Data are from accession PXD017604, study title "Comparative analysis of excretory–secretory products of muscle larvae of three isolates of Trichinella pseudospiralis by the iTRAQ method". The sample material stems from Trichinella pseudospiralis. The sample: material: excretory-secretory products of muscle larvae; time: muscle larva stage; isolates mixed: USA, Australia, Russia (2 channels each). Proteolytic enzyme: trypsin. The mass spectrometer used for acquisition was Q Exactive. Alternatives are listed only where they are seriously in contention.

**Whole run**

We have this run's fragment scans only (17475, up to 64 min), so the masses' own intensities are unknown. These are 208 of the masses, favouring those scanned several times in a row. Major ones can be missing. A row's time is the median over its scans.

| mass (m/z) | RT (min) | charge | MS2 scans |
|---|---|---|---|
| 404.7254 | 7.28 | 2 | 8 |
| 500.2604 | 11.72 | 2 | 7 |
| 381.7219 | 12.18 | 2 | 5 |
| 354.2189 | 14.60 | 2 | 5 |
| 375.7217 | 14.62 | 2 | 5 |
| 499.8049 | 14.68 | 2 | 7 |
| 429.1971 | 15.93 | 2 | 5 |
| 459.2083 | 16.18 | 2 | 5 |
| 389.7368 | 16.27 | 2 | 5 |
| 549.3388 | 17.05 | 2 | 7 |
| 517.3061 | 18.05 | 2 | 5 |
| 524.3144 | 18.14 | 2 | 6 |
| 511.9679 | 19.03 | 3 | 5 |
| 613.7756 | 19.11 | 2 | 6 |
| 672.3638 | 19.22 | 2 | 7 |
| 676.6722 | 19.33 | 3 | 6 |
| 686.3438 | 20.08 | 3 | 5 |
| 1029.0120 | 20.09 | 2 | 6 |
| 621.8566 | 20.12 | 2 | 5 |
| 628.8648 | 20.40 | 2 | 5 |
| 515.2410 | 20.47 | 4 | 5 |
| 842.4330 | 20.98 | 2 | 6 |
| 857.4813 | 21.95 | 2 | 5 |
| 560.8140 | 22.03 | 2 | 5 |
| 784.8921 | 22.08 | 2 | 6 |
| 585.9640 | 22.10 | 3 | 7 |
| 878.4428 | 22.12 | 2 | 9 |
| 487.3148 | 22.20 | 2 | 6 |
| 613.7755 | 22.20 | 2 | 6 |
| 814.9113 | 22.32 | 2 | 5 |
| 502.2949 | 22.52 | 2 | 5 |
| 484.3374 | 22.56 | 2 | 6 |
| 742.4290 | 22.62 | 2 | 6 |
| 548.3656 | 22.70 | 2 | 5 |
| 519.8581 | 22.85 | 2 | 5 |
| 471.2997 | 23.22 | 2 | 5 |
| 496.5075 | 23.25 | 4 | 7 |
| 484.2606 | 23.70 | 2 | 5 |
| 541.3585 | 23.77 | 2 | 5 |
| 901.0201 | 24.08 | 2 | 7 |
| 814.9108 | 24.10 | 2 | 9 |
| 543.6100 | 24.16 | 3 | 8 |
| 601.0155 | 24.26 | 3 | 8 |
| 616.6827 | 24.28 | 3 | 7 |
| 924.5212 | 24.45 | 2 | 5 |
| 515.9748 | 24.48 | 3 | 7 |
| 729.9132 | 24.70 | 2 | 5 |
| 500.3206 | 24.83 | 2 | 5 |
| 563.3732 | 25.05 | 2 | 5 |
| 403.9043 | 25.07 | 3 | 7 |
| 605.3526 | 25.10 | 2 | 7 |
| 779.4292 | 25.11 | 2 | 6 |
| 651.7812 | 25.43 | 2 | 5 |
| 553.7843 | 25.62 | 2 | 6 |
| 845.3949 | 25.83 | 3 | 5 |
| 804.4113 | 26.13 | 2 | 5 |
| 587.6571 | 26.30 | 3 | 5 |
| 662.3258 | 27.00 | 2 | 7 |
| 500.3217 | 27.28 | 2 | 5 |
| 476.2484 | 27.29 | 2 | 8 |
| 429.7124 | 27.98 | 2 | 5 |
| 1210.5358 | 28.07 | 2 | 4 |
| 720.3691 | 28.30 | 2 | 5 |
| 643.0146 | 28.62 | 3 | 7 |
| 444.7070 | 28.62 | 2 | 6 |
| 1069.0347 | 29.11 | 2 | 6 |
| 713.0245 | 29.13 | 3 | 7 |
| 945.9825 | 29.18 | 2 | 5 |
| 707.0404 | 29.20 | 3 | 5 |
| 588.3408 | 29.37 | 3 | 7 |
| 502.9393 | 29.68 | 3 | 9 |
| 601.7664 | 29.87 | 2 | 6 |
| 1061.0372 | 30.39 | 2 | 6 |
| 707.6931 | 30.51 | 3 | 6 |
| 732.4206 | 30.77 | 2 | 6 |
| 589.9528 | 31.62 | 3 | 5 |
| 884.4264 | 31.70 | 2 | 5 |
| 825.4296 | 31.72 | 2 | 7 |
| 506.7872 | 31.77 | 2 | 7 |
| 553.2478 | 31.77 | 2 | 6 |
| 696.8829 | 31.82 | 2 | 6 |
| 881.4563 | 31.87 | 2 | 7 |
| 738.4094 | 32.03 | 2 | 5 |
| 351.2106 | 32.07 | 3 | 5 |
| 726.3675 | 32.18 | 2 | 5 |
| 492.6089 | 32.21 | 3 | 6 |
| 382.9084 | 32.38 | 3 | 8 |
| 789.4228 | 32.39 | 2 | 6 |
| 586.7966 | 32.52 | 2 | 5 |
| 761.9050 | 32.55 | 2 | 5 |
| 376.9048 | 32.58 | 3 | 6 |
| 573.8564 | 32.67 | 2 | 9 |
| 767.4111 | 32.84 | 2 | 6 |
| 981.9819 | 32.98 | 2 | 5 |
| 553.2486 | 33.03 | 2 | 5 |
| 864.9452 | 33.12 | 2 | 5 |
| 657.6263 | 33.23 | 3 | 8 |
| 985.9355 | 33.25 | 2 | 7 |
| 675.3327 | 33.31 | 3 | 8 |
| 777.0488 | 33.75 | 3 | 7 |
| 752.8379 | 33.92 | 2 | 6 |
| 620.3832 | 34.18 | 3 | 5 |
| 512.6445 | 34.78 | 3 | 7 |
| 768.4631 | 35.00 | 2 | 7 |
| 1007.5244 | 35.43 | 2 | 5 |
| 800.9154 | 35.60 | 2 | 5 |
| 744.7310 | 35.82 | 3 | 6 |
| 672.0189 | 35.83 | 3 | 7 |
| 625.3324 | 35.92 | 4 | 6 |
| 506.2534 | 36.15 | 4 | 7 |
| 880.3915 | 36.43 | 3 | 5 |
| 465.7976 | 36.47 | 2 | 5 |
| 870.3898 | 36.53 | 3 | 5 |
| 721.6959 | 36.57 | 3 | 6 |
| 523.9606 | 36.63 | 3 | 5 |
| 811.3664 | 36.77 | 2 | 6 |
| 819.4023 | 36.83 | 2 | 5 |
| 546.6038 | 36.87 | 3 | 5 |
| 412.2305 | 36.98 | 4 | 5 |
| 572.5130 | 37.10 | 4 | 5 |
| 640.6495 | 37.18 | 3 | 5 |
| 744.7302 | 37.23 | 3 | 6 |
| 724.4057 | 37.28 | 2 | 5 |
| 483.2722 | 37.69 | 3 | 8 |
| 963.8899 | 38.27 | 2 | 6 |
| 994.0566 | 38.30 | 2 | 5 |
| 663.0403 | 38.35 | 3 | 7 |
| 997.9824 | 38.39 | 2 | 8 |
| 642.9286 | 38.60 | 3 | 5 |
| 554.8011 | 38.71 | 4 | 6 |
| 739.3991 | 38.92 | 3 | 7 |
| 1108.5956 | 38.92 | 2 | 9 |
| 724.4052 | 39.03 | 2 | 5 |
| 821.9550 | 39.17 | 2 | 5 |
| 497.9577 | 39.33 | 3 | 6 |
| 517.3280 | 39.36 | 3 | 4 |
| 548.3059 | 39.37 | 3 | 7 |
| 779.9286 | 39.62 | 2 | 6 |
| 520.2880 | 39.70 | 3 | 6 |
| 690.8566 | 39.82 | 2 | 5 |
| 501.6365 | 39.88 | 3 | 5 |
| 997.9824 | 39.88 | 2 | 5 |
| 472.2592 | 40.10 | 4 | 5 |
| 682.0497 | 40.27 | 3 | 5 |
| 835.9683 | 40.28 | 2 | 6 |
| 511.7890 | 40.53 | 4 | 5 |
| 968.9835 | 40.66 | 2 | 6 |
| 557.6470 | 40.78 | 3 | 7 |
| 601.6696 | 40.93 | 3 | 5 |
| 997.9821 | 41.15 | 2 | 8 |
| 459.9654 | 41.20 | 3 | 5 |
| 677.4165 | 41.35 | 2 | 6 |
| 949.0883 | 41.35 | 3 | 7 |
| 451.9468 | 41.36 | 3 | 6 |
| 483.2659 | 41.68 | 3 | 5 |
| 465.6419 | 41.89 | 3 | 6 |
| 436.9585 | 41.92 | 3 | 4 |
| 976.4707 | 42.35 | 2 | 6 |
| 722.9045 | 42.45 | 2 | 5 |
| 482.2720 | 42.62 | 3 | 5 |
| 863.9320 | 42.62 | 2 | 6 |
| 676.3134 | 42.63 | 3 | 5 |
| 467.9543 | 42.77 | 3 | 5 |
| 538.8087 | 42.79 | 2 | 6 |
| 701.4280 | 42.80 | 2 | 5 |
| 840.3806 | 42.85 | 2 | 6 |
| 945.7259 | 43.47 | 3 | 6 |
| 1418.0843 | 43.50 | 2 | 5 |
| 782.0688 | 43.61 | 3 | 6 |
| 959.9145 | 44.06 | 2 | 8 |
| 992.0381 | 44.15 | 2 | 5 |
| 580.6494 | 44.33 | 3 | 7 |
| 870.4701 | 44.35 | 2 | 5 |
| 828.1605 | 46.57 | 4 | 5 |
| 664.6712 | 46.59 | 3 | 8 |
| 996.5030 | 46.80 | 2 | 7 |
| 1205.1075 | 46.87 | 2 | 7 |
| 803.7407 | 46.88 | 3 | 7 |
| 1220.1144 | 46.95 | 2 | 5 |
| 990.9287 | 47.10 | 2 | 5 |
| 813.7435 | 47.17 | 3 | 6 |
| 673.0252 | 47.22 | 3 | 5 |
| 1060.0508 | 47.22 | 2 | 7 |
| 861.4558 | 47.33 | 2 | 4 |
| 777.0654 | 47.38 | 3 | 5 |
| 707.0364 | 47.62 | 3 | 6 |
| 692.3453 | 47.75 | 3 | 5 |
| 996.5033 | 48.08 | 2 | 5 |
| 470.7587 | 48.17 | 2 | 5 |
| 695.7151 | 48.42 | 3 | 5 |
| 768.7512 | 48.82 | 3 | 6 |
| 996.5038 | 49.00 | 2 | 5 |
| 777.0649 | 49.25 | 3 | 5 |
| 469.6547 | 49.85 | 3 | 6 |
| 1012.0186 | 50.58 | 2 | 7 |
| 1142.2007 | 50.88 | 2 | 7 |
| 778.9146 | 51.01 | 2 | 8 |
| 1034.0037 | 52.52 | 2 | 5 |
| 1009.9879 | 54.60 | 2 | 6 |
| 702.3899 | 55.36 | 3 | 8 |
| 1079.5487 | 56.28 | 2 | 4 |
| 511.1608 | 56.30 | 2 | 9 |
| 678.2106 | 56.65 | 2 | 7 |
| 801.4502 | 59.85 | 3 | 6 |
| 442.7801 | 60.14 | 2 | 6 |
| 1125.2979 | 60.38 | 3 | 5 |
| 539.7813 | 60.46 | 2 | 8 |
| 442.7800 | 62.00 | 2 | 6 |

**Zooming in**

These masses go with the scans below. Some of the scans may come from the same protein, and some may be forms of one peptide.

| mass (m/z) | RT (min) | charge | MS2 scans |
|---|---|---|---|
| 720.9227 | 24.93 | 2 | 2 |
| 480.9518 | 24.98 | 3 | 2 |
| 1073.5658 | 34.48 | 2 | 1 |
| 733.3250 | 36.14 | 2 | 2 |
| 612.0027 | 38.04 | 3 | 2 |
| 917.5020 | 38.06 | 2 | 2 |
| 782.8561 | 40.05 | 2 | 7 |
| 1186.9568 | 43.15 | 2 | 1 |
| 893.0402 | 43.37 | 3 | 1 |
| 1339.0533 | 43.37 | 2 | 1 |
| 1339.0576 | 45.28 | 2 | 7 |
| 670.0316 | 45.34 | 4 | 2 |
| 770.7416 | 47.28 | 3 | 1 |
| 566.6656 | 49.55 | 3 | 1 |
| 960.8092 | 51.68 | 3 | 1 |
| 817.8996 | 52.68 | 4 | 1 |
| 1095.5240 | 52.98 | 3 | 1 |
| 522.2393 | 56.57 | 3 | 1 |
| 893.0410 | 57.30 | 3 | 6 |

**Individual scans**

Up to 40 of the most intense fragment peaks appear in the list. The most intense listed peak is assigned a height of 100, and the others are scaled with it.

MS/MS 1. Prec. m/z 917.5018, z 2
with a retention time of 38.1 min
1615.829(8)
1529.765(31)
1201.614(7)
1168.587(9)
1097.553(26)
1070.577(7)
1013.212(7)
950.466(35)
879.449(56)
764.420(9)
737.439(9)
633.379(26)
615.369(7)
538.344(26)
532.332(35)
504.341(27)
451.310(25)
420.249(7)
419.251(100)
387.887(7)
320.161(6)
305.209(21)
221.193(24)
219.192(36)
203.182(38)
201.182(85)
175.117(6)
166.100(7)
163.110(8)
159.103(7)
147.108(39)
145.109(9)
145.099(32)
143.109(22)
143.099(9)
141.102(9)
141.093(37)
Interpreted peaks:
| m/z | ion |
|---|---|
| 305.209 | intact tag |
| 419.251 | b(1) |
| 451.310 | y(1) |
| 504.341 | a(2) |
| 532.332 | b(2) |
| 538.344 | y(2) |
| 615.369 | b(3)-H2O |
| 633.379 | b(3) |
| 737.439 | y(4) |
| 764.420 | b(4) |
| 879.449 | b(5) |
| 950.466 | b(6) |
| 1070.577 | y(7) |
| 1097.553 | b(7) |
| 1168.587 | b(8) |
| 1201.614 | y(8) |
Match: [iTRAQ8plex]-NLTMDAFAQSK[iTRAQ8plex] 99%
From: Malate dehydrogenase, cytoplasmic (MDH1, A0A0V0Y2S0)

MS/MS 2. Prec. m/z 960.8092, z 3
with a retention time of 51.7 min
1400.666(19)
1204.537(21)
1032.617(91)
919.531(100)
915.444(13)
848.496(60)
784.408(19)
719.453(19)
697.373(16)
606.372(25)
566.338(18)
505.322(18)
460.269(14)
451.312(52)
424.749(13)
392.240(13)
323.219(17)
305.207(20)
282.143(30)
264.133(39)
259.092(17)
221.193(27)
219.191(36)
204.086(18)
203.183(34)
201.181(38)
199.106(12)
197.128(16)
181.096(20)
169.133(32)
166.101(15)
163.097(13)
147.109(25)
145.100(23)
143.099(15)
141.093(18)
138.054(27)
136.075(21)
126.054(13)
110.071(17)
Interpreted peaks:
| m/z | ion |
|---|---|
| 169.133 | internal-PV-CO |
| 181.096 | internal-PT-H2O |
| 197.128 | internal-PV |
| 199.106 | internal-PT |
| 305.207 | intact tag |
| 392.240 | b(1) |
| 451.312 | y(1) |
| 505.322 | b(2) |
| 566.338 | y(2) |
| 606.372 | b(3) |
| 697.373 | y(3) |
| 719.453 | b(4) |
| 784.408 | y(4) |
| 848.496 | b(5) |
| 915.444 | y(5) |
| 919.531 | b(6) |
| 1032.617 | b(7) |
| 1204.537 | y(8) |
| 1400.666 | y(10) |
Match: [iTRAQ8plex]-SLTLEALPTTC[Methylthio]PVSSDMSMDK[iTRAQ8plex] 99%
From: BAR domain-containing protein (T4E_8751, A0A0V0XQR3)

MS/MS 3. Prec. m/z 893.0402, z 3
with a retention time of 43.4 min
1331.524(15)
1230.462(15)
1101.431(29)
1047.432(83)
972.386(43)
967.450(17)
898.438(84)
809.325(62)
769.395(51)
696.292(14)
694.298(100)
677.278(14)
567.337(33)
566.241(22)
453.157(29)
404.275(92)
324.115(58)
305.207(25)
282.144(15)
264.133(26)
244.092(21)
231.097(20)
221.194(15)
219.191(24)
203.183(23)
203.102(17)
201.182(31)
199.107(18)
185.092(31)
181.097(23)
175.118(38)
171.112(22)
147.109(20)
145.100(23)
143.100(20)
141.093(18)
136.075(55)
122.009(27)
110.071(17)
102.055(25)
Interpreted peaks:
| m/z | ion |
|---|---|
| 102.055 | imm. E |
| 136.075 | imm. Y |
| 171.112 | internal-PT-CO |
| 175.118 | y(1) |
| 181.097 | internal-PT-H2O |
| 185.092 | internal-TT-H2O |
| 199.107 | internal-PT |
| 203.102 | internal-TT |
| 231.097 | internal-TE |
| 244.092 | internal-DQ |
| 324.115 | y(2) |
| 404.275 | b(1) |
| 453.157 | y(3) |
| 566.241 | y(4) |
| 567.337 | b(2) |
| 677.278 | y(5)-NH3 |
| 694.298 | y(5) |
| 769.395 | b(4) |
| 809.325 | y(6) |
| 898.438 | b(5) |
| 972.386 | y(7) |
| 1047.432 | b(6) |
| 1101.431 | y(8) |
| 1230.462 | y(9) |
| 1331.524 | y(10) |
Match: [iTRAQ8plex]-VYSDEC[Methylthio]PTTTEEYDQIEC[Methylthio]R 99%
From: BAR domain-containing protein (T4E_8751, A0A0V0XQR3)

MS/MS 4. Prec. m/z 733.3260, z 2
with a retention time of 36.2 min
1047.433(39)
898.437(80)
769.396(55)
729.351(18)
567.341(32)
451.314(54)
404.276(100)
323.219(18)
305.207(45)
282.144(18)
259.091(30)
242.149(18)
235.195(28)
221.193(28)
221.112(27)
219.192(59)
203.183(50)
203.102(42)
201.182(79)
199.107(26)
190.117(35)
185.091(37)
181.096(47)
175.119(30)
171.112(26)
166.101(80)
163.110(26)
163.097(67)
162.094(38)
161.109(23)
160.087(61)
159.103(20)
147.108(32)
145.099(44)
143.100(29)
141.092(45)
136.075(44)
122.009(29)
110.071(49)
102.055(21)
Against scan 3, the neutral mass is about 1211.46 Da lighter. Recurring here: that scan's b(1), b(2), b(4), b(5) and b(6).
Interpreted peaks:
| m/z | ion |
|---|---|
| 102.055 | y(1)-H2O |
| 136.075 | imm. Y |
| 203.102 | y(2)-H2O |
| 221.112 | y(2) |
| 305.207 | intact tag |
| 404.276 | b(1) |
| 567.341 | b(2) |
| 769.396 | b(4) |
| 898.437 | b(5) |
| 1047.433 | b(6) |
Match: [iTRAQ8plex]-VYSDEC[Methylthio]PTTT 99%
From: BAR domain-containing protein (T4E_8751, A0A0V0XQR3)

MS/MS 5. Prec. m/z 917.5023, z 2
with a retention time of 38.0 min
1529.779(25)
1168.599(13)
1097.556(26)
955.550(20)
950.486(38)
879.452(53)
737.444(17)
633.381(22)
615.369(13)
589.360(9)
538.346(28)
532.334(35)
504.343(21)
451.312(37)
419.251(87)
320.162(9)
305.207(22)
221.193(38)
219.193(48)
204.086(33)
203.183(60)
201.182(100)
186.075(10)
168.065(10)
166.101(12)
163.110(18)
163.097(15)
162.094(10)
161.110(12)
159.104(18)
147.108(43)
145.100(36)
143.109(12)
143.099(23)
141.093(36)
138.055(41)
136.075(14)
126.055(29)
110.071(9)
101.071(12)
The same precursor as scan 1 and at about the same time. Recurring here: that scan's b(3), b(5), b(6), b(7), b(8), y(1), y(2) and y(4).
Interpreted peaks:
| m/z | ion |
|---|---|
| 101.071 | imm. Q |
| 419.251 | b(1) |
| 451.312 | y(1) |
| 504.343 | a(2) |
| 532.334 | b(2) |
| 538.346 | y(2) |
| 615.369 | b(3)-H2O |
| 633.381 | b(3) |
| 737.444 | y(4) |
| 879.452 | b(5) |
| 950.486 | b(6) |
| 955.550 | y(6) |
| 1097.556 | b(7) |
| 1168.599 | b(8) |
Match: [iTRAQ8plex]-NLTMDAFAQSK[iTRAQ8plex] 99%
From: Malate dehydrogenase, cytoplasmic (MDH1, A0A0V0Y2S0)

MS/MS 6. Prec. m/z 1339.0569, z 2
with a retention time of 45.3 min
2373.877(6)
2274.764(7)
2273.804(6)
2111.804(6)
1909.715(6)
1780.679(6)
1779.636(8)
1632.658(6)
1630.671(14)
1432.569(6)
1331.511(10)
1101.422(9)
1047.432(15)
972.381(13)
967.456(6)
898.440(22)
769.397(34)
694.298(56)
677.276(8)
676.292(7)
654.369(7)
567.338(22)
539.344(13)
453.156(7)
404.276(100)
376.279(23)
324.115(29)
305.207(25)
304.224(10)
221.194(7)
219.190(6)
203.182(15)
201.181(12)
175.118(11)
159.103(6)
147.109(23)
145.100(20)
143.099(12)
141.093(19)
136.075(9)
The same neutral mass as scan 3, at another charge, but 2 min later. Shared peaks include that scan's b(6), y(1), y(2), y(3), y(5), y(7), y(8) and y(10).
Interpreted peaks:
| m/z | ion |
|---|---|
| 136.075 | imm. Y |
| 175.118 | y(1) |
| 324.115 | y(2) |
| 376.279 | a(1) |
| 404.276 | b(1) |
| 453.156 | y(3) |
| 539.344 | a(2) |
| 567.338 | b(2) |
| 654.369 | b(3) |
| 676.292 | y(5)-H2O |
| 677.276 | y(5)-NH3 |
| 694.298 | y(5) |
| 769.397 | b(4) |
| 898.440 | b(5) |
| 972.381 | y(7) |
| 1047.432 | b(6) |
| 1101.422 | y(8) |
| 1331.511 | y(10) |
| 1432.569 | y(11) |
| 1630.671 | y(13) |
| 1779.636 | y(14) |
| 2273.804 | y(18) |
Match: [iTRAQ8plex]-VYSDEC[Methylthio]PTTTEEYDQIEC[Methylthio]R 99%
From: BAR domain-containing protein (T4E_8751, A0A0V0XQR3)

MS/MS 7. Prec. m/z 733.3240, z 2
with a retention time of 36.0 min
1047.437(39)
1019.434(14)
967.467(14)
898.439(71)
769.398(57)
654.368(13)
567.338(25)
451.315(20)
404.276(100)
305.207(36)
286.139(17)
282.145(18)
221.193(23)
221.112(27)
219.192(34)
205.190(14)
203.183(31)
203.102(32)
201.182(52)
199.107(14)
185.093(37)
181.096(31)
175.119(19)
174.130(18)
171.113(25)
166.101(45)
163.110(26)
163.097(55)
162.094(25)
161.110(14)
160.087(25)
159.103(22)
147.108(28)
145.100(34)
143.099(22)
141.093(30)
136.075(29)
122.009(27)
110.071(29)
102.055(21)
The same precursor as scan 4 and at about the same time. Recurring here: that scan's b(1), b(2), b(4), b(5), b(6) and y(2).
Interpreted peaks:
| m/z | ion |
|---|---|
| 102.055 | y(1)-H2O |
| 136.075 | imm. Y |
| 203.102 | y(2)-H2O |
| 221.112 | y(2) |
| 404.276 | b(1) |
| 567.338 | b(2) |
| 654.368 | b(3) |
| 769.398 | b(4) |
| 898.439 | b(5) |
| 1019.434 | a(6) |
| 1047.437 | b(6) |
Match: [iTRAQ8plex]-VYSDEC[Methylthio]PTTT 99%
From: BAR domain-containing protein (T4E_8751, A0A0V0XQR3)

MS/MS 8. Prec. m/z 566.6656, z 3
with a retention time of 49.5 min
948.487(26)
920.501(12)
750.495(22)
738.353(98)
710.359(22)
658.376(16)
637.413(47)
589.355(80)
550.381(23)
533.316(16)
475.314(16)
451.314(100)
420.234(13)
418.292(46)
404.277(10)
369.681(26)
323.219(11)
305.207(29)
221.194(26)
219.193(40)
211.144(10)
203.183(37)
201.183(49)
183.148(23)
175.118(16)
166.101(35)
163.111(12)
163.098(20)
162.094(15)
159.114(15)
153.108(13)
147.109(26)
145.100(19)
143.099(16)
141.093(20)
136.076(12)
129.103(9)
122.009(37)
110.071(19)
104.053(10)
Interpreted peaks:
| m/z | ion |
|---|---|
| 183.148 | internal-PI-CO |
| 211.144 | internal-PI |
| 305.207 | intact tag |
| 418.292 | b(1) |
| 451.314 | y(1) |
| 475.314 | b(2) |
| 550.381 | y(2) |
| 589.355 | b(3) |
| 637.413 | y(3) |
| 710.359 | a(4) |
| 738.353 | b(4) |
| 750.495 | y(4) |
| 948.487 | b(6) |
Match: [iTRAQ8plex]-IGNC[Methylthio]PILSVK[iTRAQ8plex] 99%
From: Antileukoproteinase (Slpi, A0A0V1IVH7)

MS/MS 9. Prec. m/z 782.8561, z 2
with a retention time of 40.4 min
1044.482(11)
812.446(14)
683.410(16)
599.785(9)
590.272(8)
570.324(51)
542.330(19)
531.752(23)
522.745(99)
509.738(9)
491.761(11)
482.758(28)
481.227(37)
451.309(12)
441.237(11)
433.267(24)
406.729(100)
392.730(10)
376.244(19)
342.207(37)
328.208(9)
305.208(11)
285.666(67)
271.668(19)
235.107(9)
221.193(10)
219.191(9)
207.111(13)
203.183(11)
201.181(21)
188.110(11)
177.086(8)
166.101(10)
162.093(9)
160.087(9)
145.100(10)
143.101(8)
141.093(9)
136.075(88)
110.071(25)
Interpreted peaks:
| m/z | ion |
|---|---|
| 110.071 | imm. H |
| 136.075 | imm. Y |
| 177.086 | y(2) |
| 207.111 | internal-YA-CO |
| 235.107 | internal-YA |
| 305.208 | intact tag |
| 376.244 | b(1) |
| 406.729 | b(5) 2+ |
| 433.267 | b(2) |
| 481.227 | b(6) 2+ |
| 522.745 | b(7)-H2O 2+ |
| 531.752 | b(7) 2+ |
| 542.330 | a(3) |
| 570.324 | b(3) |
| 683.410 | b(4) |
| 812.446 | b(5) |
| 1044.482 | b(7)-H2O |
Match: [iTRAQ8plex]-AGHIEC[Methylthio]TYYAS 99%
From: BAR domain-containing protein (T4E_8751, A0A0V0XQR3)

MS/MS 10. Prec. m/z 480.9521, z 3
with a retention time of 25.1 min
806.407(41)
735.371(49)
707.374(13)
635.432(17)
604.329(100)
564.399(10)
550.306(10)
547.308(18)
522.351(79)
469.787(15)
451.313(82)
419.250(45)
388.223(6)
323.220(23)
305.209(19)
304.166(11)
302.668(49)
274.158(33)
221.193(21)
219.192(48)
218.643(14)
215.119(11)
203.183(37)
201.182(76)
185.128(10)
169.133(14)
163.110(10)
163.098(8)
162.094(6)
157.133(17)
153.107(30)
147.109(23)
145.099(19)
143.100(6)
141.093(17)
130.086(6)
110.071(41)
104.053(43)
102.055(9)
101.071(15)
Interpreted peaks:
| m/z | ion |
|---|---|
| 101.071 | imm. Q |
| 104.053 | imm. M |
| 157.133 | internal-AL-CO |
| 185.128 | internal-AL |
| 305.209 | intact tag |
| 419.250 | b(1) |
| 451.313 | y(1) |
| 522.351 | y(2) |
| 547.308 | b(2) |
| 604.329 | b(3) |
| 635.432 | y(3) |
| 707.374 | a(4) |
| 735.371 | b(4) |
| 806.407 | b(5) |
Match: [iTRAQ8plex]-NQGMALAK[iTRAQ8plex] 99%
From: Malate dehydrogenase, cytoplasmic (MDH1, A0A0V0Y2S0)

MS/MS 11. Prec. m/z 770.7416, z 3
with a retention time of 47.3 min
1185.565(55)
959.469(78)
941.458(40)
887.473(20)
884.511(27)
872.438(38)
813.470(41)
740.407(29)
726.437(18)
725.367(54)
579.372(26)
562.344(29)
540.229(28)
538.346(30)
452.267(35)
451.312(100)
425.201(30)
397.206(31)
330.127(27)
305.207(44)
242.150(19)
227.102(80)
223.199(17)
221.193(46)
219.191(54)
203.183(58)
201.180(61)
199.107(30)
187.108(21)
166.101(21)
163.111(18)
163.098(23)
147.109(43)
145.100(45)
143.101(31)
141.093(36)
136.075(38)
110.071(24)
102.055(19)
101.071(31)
Interpreted peaks:
| m/z | ion |
|---|---|
| 101.071 | imm. Q |
| 102.055 | imm. E |
| 451.312 | y(1) |
| 562.344 | y(2)-NH3 |
| 579.372 | y(2) |
| 725.367 | b(4) |
| 726.437 | y(3) |
| 813.470 | y(4) |
| 872.438 | b(5) |
| 884.511 | y(5) |
| 941.458 | b(6)-H2O |
| 959.469 | b(6) |
| 1185.565 | b(8) |
Match: [iTRAQ8plex]-FGSEFSPELQASFQK[iTRAQ8plex] 99%
From: Hemoglobin fetal subunit beta (P02081, Bos taurus) (or a close relative), a common contaminant

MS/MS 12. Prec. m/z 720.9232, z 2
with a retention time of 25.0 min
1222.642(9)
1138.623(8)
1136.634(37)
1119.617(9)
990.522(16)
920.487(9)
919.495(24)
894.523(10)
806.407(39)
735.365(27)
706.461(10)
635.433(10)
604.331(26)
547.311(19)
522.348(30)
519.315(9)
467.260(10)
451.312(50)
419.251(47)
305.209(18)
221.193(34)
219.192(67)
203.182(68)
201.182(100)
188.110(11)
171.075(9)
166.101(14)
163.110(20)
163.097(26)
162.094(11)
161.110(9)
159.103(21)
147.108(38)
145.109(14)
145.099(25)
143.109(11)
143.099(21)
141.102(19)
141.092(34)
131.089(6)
The same neutral mass as scan 10, in a different charge state and at about the same time. Recurring here: that scan's b(1), b(2), b(3), b(4), b(5), y(1), y(2) and y(3).
Interpreted peaks:
| m/z | ion |
|---|---|
| 305.209 | intact tag |
| 419.251 | b(1) |
| 451.312 | y(1) |
| 519.315 | a(2) |
| 522.348 | y(2) |
| 547.311 | b(2) |
| 604.331 | b(3) |
| 635.433 | y(3) |
| 706.461 | y(4) |
| 735.365 | b(4) |
| 806.407 | b(5) |
| 894.523 | y(6) |
| 919.495 | b(6) |
| 990.522 | b(7) |
Match: [iTRAQ8plex]-NQGMALAK[iTRAQ8plex] 99%
From: Malate dehydrogenase, cytoplasmic (MDH1, A0A0V0Y2S0)

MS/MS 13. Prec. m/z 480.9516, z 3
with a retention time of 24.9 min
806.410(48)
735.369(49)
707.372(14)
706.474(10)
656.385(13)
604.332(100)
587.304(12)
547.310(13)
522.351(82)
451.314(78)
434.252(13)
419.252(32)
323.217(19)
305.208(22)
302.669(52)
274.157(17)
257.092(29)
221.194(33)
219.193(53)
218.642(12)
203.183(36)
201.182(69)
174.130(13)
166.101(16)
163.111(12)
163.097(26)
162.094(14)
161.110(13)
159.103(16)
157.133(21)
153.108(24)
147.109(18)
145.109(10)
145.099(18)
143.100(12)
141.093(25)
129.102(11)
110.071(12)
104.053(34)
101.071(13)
The same neutral mass as scan 12, in a different charge state and at about the same time. Shared peaks include that scan's b(1), b(2), b(3), b(4), b(5), y(1), y(2) and y(4).
Interpreted peaks:
| m/z | ion |
|---|---|
| 101.071 | imm. Q |
| 104.053 | imm. M |
| 305.208 | intact tag |
| 419.252 | b(1) |
| 451.314 | y(1) |
| 522.351 | y(2) |
| 547.310 | b(2) |
| 587.304 | b(3)-NH3 |
| 604.332 | b(3) |
| 706.474 | y(4) |
| 707.372 | a(4) |
| 735.369 | b(4) |
| 806.410 | b(5) |
Match: [iTRAQ8plex]-NQGMALAK[iTRAQ8plex] 99%
From: Malate dehydrogenase, cytoplasmic (MDH1, A0A0V0Y2S0)

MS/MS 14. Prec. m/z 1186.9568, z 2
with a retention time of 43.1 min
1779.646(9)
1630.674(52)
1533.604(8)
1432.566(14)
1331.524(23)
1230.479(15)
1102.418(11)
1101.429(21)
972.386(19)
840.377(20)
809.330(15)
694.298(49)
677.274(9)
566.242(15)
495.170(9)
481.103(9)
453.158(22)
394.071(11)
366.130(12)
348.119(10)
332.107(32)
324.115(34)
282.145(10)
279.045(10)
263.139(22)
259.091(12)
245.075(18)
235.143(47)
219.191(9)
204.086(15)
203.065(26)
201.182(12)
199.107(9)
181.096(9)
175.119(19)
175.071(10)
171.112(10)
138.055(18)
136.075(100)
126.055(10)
Relative to scan 3, the neutral mass is about 304.20 Da lighter. Shared peaks include that scan's y(3), y(4), y(5), y(6), y(7), y(8), y(9) and y(10). Shifted by that mass: scan 3's b(2) to 263.139.
Interpreted peaks:
| m/z | ion |
|---|---|
| 136.075 | imm. Y |
| 171.112 | internal-PT-CO |
| 175.071 | internal-SD-CO |
| 175.119 | y(1) |
| 181.096 | internal-PT-H2O |
| 199.107 | internal-PT |
| 203.065 | internal-SD |
| 235.143 | a(2) |
| 245.075 | internal-DE |
| 259.091 | internal-EE |
| 263.139 | b(2) |
| 279.045 | internal-EC[Methylthio] |
| 324.115 | y(2) |
| 332.107 | internal-SDE |
| 348.119 | internal-YSD-H2O |
| 366.130 | internal-YSD |
| 394.071 | internal-DEC[Methylthio] |
| 453.158 | y(3) |
| 481.103 | internal-SDEC[Methylthio] |
| 495.170 | internal-YSDE |
| 566.242 | y(4) |
| 677.274 | y(5)-NH3 |
| 694.298 | y(5) |
| 809.330 | y(6) |
| 972.386 | y(7) |
| 1101.429 | y(8) |
| 1230.479 | y(9) |
| 1331.524 | y(10) |
| 1432.566 | y(11) |
| 1533.604 | y(12) |
| 1630.674 | y(13) |
| 1779.646 | y(14) |
Match: VYSDEC[Methylthio]PTTTEEYDQIEC[Methylthio]R 99%
From: BAR domain-containing protein (T4E_8751, A0A0V0XQR3)

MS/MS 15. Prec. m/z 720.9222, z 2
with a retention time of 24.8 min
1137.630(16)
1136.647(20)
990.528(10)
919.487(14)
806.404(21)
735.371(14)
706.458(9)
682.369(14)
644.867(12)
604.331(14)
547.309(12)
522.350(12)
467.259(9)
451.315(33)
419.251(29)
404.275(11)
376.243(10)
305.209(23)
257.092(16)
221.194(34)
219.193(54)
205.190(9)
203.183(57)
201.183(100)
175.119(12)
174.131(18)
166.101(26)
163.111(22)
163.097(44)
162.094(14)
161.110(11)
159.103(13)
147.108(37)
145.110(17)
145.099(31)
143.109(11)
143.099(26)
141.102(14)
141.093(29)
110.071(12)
Same precursor as scan 12 and at about the same time. The peaks in common include scan 12's b(2), b(3), b(4), b(5), b(6), b(7), y(1) and y(2).
Interpreted peaks:
| m/z | ion |
|---|---|
| 305.209 | intact tag |
| 419.251 | b(1) |
| 451.315 | y(1) |
| 522.350 | y(2) |
| 547.309 | b(2) |
| 604.331 | b(3) |
| 735.371 | b(4) |
| 806.404 | b(5) |
| 919.487 | b(6) |
| 990.528 | b(7) |
Match: [iTRAQ8plex]-NQGMALAK[iTRAQ8plex] 99%
From: Malate dehydrogenase, cytoplasmic (MDH1, A0A0V0Y2S0)

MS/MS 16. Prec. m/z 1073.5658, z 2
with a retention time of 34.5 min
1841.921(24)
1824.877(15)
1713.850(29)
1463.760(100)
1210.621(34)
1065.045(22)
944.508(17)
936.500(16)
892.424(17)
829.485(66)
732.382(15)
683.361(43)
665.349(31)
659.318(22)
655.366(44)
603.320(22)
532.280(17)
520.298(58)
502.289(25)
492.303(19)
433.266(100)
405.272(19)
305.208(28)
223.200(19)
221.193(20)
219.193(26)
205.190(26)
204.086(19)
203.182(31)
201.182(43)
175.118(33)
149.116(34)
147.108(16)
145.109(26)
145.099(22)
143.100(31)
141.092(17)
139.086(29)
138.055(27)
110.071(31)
Interpreted peaks:
| m/z | ion |
|---|---|
| 110.071 | imm. H |
| 175.118 | y(1) |
| 305.208 | intact tag |
| 405.272 | a(1) |
| 433.266 | b(1) |
| 492.303 | a(2) |
| 502.289 | b(2)-H2O |
| 520.298 | b(2) |
| 532.280 | y(5) |
| 603.320 | y(6) |
| 655.366 | a(3) |
| 659.318 | b(9) 2+ |
| 665.349 | b(3)-H2O |
| 683.361 | b(3) |
| 732.382 | y(14) 2+ |
| 829.485 | y(8) |
| 936.500 | b(6) |
| 944.508 | y(9) |
| 1065.045 | precursor-NH3 2+ |
| 1210.621 | y(11) |
| 1463.760 | y(14) |
| 1713.850 | y(16) |
Match: [iTRAQ8plex]-QSYPGVHEDLIAAASQR 75%; alternatively something unlisted 25%

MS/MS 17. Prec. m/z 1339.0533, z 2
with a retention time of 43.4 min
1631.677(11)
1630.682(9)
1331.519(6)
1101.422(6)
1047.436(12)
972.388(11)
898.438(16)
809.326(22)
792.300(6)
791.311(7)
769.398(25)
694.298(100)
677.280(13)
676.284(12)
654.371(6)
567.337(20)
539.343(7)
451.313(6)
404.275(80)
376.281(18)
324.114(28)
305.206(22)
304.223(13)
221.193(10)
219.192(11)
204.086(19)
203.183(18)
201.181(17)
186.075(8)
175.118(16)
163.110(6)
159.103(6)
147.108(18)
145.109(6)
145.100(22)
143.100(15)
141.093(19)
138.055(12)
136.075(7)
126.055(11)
Same neutral mass as scan 3, at another charge and at about the same time. Shared peaks include that scan's b(6), y(1), y(2), y(5), y(6), y(7), y(8) and y(10).
Interpreted peaks:
| m/z | ion |
|---|---|
| 136.075 | imm. Y |
| 175.118 | y(1) |
| 324.114 | y(2) |
| 376.281 | a(1) |
| 404.275 | b(1) |
| 539.343 | a(2) |
| 567.337 | b(2) |
| 654.371 | b(3) |
| 676.284 | y(5)-H2O |
| 677.280 | y(5)-NH3 |
| 694.298 | y(5) |
| 769.398 | b(4) |
| 791.311 | y(6)-H2O |
| 792.300 | y(6)-NH3 |
| 809.326 | y(6) |
| 898.438 | b(5) |
| 972.388 | y(7) |
| 1047.436 | b(6) |
| 1101.422 | y(8) |
| 1331.519 | y(10) |
| 1630.682 | y(13) |
| 1631.677 | y(13) iso1 |
Match: [iTRAQ8plex]-VYSDEC[Methylthio]PTTTEEYDQIEC[Methylthio]R 99%
From: BAR domain-containing protein (T4E_8751, A0A0V0XQR3)

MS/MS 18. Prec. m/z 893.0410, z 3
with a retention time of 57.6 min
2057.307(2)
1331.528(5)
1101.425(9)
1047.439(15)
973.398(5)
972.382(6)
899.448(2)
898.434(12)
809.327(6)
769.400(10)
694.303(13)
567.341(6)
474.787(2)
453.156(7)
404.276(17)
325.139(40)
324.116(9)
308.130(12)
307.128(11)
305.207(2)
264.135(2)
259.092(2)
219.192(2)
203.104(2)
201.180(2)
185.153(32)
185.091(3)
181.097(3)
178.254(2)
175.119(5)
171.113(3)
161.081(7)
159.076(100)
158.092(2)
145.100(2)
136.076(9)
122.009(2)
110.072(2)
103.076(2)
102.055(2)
Same neutral mass as scan 6, at another charge, but 12 min later. Recurring here: scan 6's b(6), y(1), y(2), y(3), y(5), y(7), y(8) and y(10).
Interpreted peaks:
| m/z | ion |
|---|---|
| 102.055 | imm. E |
| 136.076 | imm. Y |
| 158.092 | y(1)-NH3 |
| 175.119 | y(1) |
| 324.116 | y(2) |
| 404.276 | b(1) |
| 453.156 | y(3) |
| 567.341 | b(2) |
| 694.303 | y(5) |
| 769.400 | b(4) |
| 809.327 | y(6) |
| 898.434 | b(5) |
| 972.382 | y(7) |
| 1047.439 | b(6) |
| 1101.425 | y(8) |
| 1331.528 | y(10) |
Match: [iTRAQ8plex]-VYSDEC[Methylthio]PTTTEEYDQIEC[Methylthio]R 99%
From: BAR domain-containing protein (T4E_8751, A0A0V0XQR3)

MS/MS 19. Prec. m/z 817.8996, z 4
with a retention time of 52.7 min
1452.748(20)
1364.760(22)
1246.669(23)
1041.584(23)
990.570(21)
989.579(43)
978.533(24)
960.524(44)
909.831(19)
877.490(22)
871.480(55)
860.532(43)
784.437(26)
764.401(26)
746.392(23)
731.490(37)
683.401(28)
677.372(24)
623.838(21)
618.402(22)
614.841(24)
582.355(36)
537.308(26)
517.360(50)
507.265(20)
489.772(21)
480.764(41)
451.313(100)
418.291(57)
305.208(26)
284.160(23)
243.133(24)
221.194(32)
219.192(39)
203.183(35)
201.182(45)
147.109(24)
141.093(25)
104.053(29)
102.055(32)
Interpreted peaks:
| m/z | ion |
|---|---|
| 102.055 | imm. E |
| 104.053 | imm. M |
| 284.160 | internal-PVS |
| 305.208 | intact tag |
| 451.313 | y(1) |
| 507.265 | b(2) |
| 677.372 | b(4) |
| 746.392 | b(5)-H2O |
| 764.401 | b(5) |
| 877.490 | b(6) |
| 960.524 | b(7)-H2O |
| 978.533 | b(7) |
Match: [iTRAQ8plex]-SDGLSLTLEALPTTC[Methylthio]PVSSDMSM[Oxidation]DK[iTRAQ8plex] 45%; alternatively [iTRAQ8plex]-SDGLSLTLEALPTTC[Methylthio]PVSSDM[Oxidation]SMDK[iTRAQ8plex] 40%
The site of the modification is ambiguous.
From: BAR domain-containing protein (T4E_8751, A0A0V0XQR3)
Another precursor seems to contribute: [iTRAQ8plex]-LVTLEESSTMGISTTM[Oxidation]K[iTRAQ8plex] [z=3] - b(2) 517.360, b(4) 731.490, b(5) 860.532, b(6) 989.579, b(11) 1452.748

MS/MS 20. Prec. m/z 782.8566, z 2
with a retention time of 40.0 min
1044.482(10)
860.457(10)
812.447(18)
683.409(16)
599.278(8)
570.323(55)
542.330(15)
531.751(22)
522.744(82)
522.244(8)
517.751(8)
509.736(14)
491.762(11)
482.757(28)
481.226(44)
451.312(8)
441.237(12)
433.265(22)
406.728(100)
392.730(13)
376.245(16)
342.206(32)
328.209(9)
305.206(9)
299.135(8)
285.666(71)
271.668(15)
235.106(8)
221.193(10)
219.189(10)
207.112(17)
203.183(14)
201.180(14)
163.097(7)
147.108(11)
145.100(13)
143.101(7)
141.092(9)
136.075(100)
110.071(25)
The same precursor as scan 9 and at about the same time. The peaks in common include scan 9's b(1), b(2), b(3), b(4), b(5), b(5) 2+, b(6) 2+ and b(7) 2+.
Interpreted peaks:
| m/z | ion |
|---|---|
| 110.071 | imm. H |
| 136.075 | imm. Y |
| 207.112 | internal-YA-CO |
| 235.106 | internal-YA |
| 376.245 | b(1) |
| 406.728 | b(5) 2+ |
| 433.265 | b(2) |
| 481.226 | b(6) 2+ |
| 522.744 | b(7)-H2O 2+ |
| 531.751 | b(7) 2+ |
| 542.330 | a(3) |
| 570.323 | b(3) |
| 683.409 | b(4) |
| 812.447 | b(5) |
| 1044.482 | b(7)-H2O |
Match: [iTRAQ8plex]-AGHIEC[Methylthio]TYYAS 99%
From: BAR domain-containing protein (T4E_8751, A0A0V0XQR3)

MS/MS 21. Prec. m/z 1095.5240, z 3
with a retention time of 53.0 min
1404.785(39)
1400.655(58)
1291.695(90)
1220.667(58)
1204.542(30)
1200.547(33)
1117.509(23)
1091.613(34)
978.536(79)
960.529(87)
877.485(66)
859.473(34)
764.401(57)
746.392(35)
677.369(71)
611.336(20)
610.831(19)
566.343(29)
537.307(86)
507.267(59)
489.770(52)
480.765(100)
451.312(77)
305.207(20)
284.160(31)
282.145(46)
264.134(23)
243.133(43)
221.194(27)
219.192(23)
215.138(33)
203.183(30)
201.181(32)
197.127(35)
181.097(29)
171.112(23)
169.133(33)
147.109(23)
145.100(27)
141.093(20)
Interpreted peaks:
| m/z | ion |
|---|---|
| 169.133 | internal-PV-CO |
| 171.112 | internal-GL |
| 197.127 | internal-PV |
| 215.138 | internal-LT |
| 243.133 | internal-LE |
| 284.160 | internal-PVS |
| 451.312 | y(1) |
| 507.267 | b(2) |
| 566.343 | y(2) |
| 677.369 | b(4) |
| 746.392 | b(5)-H2O |
| 764.401 | b(5) |
| 859.473 | b(6)-H2O |
| 877.485 | b(6) |
| 960.529 | b(7)-H2O |
| 978.536 | b(7) |
| 1091.613 | b(8) |
| 1204.542 | y(19) 2+ |
| 1220.667 | b(9) |
| 1291.695 | b(10) |
| 1404.785 | b(11) |
Match: [iTRAQ8plex]-SDGLSLTLEALPTTC[Methylthio]PVSSDM[Oxidation]SM[Oxidation]DK[iTRAQ8plex] 90%
From: BAR domain-containing protein (T4E_8751, A0A0V0XQR3)

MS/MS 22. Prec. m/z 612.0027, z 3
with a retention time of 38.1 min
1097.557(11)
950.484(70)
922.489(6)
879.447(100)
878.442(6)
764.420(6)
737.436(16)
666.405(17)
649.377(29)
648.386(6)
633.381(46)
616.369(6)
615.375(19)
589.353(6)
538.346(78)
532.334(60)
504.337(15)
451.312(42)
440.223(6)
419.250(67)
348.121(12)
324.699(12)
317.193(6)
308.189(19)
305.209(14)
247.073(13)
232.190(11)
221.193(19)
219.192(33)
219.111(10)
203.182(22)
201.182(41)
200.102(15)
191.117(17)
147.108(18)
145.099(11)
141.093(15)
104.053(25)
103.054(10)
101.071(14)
Same neutral mass as scan 1, at another charge and at about the same time. The peaks in common include that scan's b(3), b(4), b(5), b(6), b(7), y(1), y(2) and y(4).
Interpreted peaks:
| m/z | ion |
|---|---|
| 101.071 | imm. Q |
| 104.053 | imm. M |
| 191.117 | internal-AF-CO |
| 200.102 | internal-AQ |
| 219.111 | internal-AF |
| 247.073 | internal-MD |
| 305.209 | intact tag |
| 324.699 | y(3)-H2O 2+ |
| 348.121 | internal-TMD |
| 419.250 | b(1) |
| 451.312 | y(1) |
| 504.337 | a(2) |
| 532.334 | b(2) |
| 538.346 | y(2) |
| 615.375 | b(3)-H2O |
| 633.381 | b(3) |
| 648.386 | y(3)-H2O |
| 649.377 | y(3)-NH3 |
| 666.405 | y(3) |
| 737.436 | y(4) |
| 764.420 | b(4) |
| 879.447 | b(5) |
| 922.489 | a(6) |
| 950.484 | b(6) |
| 1097.557 | b(7) |
Match: [iTRAQ8plex]-NLTMDAFAQSK[iTRAQ8plex] 99%
From: Malate dehydrogenase, cytoplasmic (MDH1, A0A0V0Y2S0)

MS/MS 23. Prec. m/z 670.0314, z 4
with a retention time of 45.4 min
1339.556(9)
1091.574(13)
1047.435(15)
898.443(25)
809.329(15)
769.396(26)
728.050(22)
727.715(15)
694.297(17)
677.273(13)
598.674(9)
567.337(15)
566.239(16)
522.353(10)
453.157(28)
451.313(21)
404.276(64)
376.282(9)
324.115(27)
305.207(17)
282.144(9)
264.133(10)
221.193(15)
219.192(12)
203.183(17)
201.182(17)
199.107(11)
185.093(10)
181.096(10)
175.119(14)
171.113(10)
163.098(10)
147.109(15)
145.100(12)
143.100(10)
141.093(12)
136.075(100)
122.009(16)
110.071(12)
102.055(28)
The same neutral mass as scan 3, in a different charge state, but 2 min later. Recurring here: scan 3's b(5), b(6), y(1), y(2), y(3), y(4), y(5) and y(6).
Interpreted peaks:
| m/z | ion |
|---|---|
| 102.055 | imm. E |
| 136.075 | imm. Y |
| 171.113 | internal-PT-CO |
| 175.119 | y(1) |
| 181.096 | internal-PT-H2O |
| 199.107 | internal-PT |
| 324.115 | y(2) |
| 376.282 | a(1) |
| 404.276 | b(1) |
| 453.157 | y(3) |
| 566.239 | y(4) |
| 567.337 | b(2) |
| 677.273 | y(5)-NH3 |
| 694.297 | y(5) |
| 769.396 | b(4) |
| 809.329 | y(6) |
| 898.443 | b(5) |
| 1047.435 | b(6) |
Match: [iTRAQ8plex]-VYSDEC[Methylthio]PTTTEEYDQIEC[Methylthio]R 99%
From: BAR domain-containing protein (T4E_8751, A0A0V0XQR3)

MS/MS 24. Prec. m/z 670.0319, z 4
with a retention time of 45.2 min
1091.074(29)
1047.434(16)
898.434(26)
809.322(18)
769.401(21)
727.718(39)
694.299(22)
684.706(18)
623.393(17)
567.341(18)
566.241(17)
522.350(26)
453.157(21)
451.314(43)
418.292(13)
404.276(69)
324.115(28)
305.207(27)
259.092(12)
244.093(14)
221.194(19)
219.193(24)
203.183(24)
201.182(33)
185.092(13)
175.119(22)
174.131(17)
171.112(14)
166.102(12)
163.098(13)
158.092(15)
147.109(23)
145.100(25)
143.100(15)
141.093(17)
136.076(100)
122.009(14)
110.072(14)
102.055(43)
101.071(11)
Same neutral mass as scan 3, at another charge, but 2 min later. Recurring here: that scan's b(5), b(6), y(1), y(2), y(3), y(4), y(5) and y(6).
Interpreted peaks:
| m/z | ion |
|---|---|
| 101.071 | imm. Q |
| 102.055 | imm. E |
| 136.076 | imm. Y |
| 158.092 | y(1)-NH3 |
| 175.119 | y(1) |
| 244.093 | internal-DQ |
| 259.092 | internal-EE |
| 324.115 | y(2) |
| 404.276 | b(1) |
| 453.157 | y(3) |
| 566.241 | y(4) |
| 567.341 | b(2) |
| 694.299 | y(5) |
| 769.401 | b(4) |
| 809.322 | y(6) |
| 898.434 | b(5) |
| 1047.434 | b(6) |
Match: [iTRAQ8plex]-VYSDEC[Methylthio]PTTTEEYDQIEC[Methylthio]R 99%
From: BAR domain-containing protein (T4E_8751, A0A0V0XQR3)

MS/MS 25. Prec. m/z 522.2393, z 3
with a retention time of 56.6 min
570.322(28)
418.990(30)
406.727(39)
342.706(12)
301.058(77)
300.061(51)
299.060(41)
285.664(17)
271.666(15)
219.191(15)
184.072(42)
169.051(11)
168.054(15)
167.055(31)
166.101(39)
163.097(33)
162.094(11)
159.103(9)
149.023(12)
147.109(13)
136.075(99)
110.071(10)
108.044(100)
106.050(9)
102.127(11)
Interpreted peaks:
| m/z | ion |
|---|---|
| 106.050 | y(1) |
| 110.071 | imm. H |
| 136.075 | imm. Y |
| 285.664 | b(3) 2+ |
| 406.727 | b(5) 2+ |
| 570.322 | b(3) |
Match: [iTRAQ8plex]-AGHIEC[Methylthio]TYYAS 90%
From: BAR domain-containing protein (T4E_8751, A0A0V0XQR3)

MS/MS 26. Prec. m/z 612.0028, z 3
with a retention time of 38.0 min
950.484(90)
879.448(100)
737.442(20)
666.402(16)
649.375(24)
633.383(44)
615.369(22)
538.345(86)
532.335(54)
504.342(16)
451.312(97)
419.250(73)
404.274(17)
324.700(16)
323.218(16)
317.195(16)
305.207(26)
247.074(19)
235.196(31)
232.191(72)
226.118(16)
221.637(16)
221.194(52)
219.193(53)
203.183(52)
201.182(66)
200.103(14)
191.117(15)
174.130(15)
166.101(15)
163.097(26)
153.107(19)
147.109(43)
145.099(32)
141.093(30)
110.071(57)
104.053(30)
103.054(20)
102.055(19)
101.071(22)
The same precursor as scan 22 and at about the same time. Recurring here: that scan's b(2), b(3), b(5), b(6), y(1), y(2), y(3) and y(4).
Interpreted peaks:
| m/z | ion |
|---|---|
| 101.071 | imm. Q |
| 104.053 | imm. M |
| 200.103 | internal-AQ |
| 247.074 | internal-MD |
| 305.207 | intact tag |
| 324.700 | y(3)-H2O 2+ |
| 419.250 | b(1) |
| 451.312 | y(1) |
| 504.342 | a(2) |
| 532.335 | b(2) |
| 538.345 | y(2) |
| 615.369 | b(3)-H2O |
| 633.383 | b(3) |
| 649.375 | y(3)-NH3 |
| 666.402 | y(3) |
| 737.442 | y(4) |
| 879.448 | b(5) |
| 950.484 | b(6) |
Match: [iTRAQ8plex]-NLTMDAFAQSK[iTRAQ8plex] 99%
From: Malate dehydrogenase, cytoplasmic (MDH1, A0A0V0Y2S0)

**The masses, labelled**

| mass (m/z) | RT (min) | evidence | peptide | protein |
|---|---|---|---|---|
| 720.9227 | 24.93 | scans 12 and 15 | [iTRAQ8plex]-NQGMALAK[iTRAQ8plex] | MDH1 |
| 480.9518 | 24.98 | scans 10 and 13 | [iTRAQ8plex]-NQGMALAK[iTRAQ8plex] | MDH1 |
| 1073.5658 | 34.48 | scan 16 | [iTRAQ8plex]-QSYPGVHEDLIAAASQR (uncertain) | - |
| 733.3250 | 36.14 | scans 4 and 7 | [iTRAQ8plex]-VYSDEC[Methylthio]PTTT | BAR domain-containing protein (A0A0V0XQR3) |
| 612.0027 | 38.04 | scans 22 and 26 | [iTRAQ8plex]-NLTMDAFAQSK[iTRAQ8plex] | MDH1 |
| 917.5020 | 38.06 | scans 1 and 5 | [iTRAQ8plex]-NLTMDAFAQSK[iTRAQ8plex] | MDH1 |
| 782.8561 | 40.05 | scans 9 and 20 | [iTRAQ8plex]-AGHIEC[Methylthio]TYYAS | BAR domain-containing protein (A0A0V0XQR3) |
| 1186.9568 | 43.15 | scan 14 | VYSDEC[Methylthio]PTTTEEYDQIEC[Methylthio]R | BAR domain-containing protein (A0A0V0XQR3) |
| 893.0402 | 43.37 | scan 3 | [iTRAQ8plex]-VYSDEC[Methylthio]PTTTEEYDQIEC[Methylthio]R | BAR domain-containing protein (A0A0V0XQR3) |
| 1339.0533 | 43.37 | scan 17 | [iTRAQ8plex]-VYSDEC[Methylthio]PTTTEEYDQIEC[Methylthio]R | BAR domain-containing protein (A0A0V0XQR3) |
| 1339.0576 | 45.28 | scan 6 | [iTRAQ8plex]-VYSDEC[Methylthio]PTTTEEYDQIEC[Methylthio]R | BAR domain-containing protein (A0A0V0XQR3) |
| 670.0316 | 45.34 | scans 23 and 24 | [iTRAQ8plex]-VYSDEC[Methylthio]PTTTEEYDQIEC[Methylthio]R | BAR domain-containing protein (A0A0V0XQR3) |
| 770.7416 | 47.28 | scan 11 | [iTRAQ8plex]-FGSEFSPELQASFQK[iTRAQ8plex] | Hemoglobin fetal subunit beta (P02081) of Bos taurus (or a close relative), a contaminant |
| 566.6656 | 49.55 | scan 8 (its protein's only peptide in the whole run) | [iTRAQ8plex]-IGNC[Methylthio]PILSVK[iTRAQ8plex] | Slpi (rests on one peptide) |
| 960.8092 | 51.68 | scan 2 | [iTRAQ8plex]-SLTLEALPTTC[Methylthio]PVSSDMSMDK[iTRAQ8plex] | BAR domain-containing protein (A0A0V0XQR3) |
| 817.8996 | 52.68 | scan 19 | [iTRAQ8plex]-SDGLSLTLEALPTTC[Methylthio]PVSSDMSM[Oxidation]DK[iTRAQ8plex] (site uncertain) | BAR domain-containing protein (A0A0V0XQR3) |
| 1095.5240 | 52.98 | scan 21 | [iTRAQ8plex]-SDGLSLTLEALPTTC[Methylthio]PVSSDM[Oxidation]SM[Oxidation]DK[iTRAQ8plex] | BAR domain-containing protein (A0A0V0XQR3) |
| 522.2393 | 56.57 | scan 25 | [iTRAQ8plex]-AGHIEC[Methylthio]TYYAS | BAR domain-containing protein (A0A0V0XQR3) |
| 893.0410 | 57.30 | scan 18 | [iTRAQ8plex]-VYSDEC[Methylthio]PTTTEEYDQIEC[Methylthio]R | BAR domain-containing protein (A0A0V0XQR3) |

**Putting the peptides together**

- Scans 1, 5, 10, 12, 13, 15, 22 and 26: 2 peptides of Malate dehydrogenase, cytoplasmic (MDH1, A0A0V0Y2S0). These scans cover residues 109-116 and 302-312 of its 333 residues.
- Scans 2, 3, 4, 6, 7, 9, 14, 17, 18, 19, 20, 21, 23, 24 and 25: 5 peptides of BAR domain-containing protein (T4E_8751, A0A0V0XQR3). These scans cover residues 376-419 and 427-437 of its 437 residues.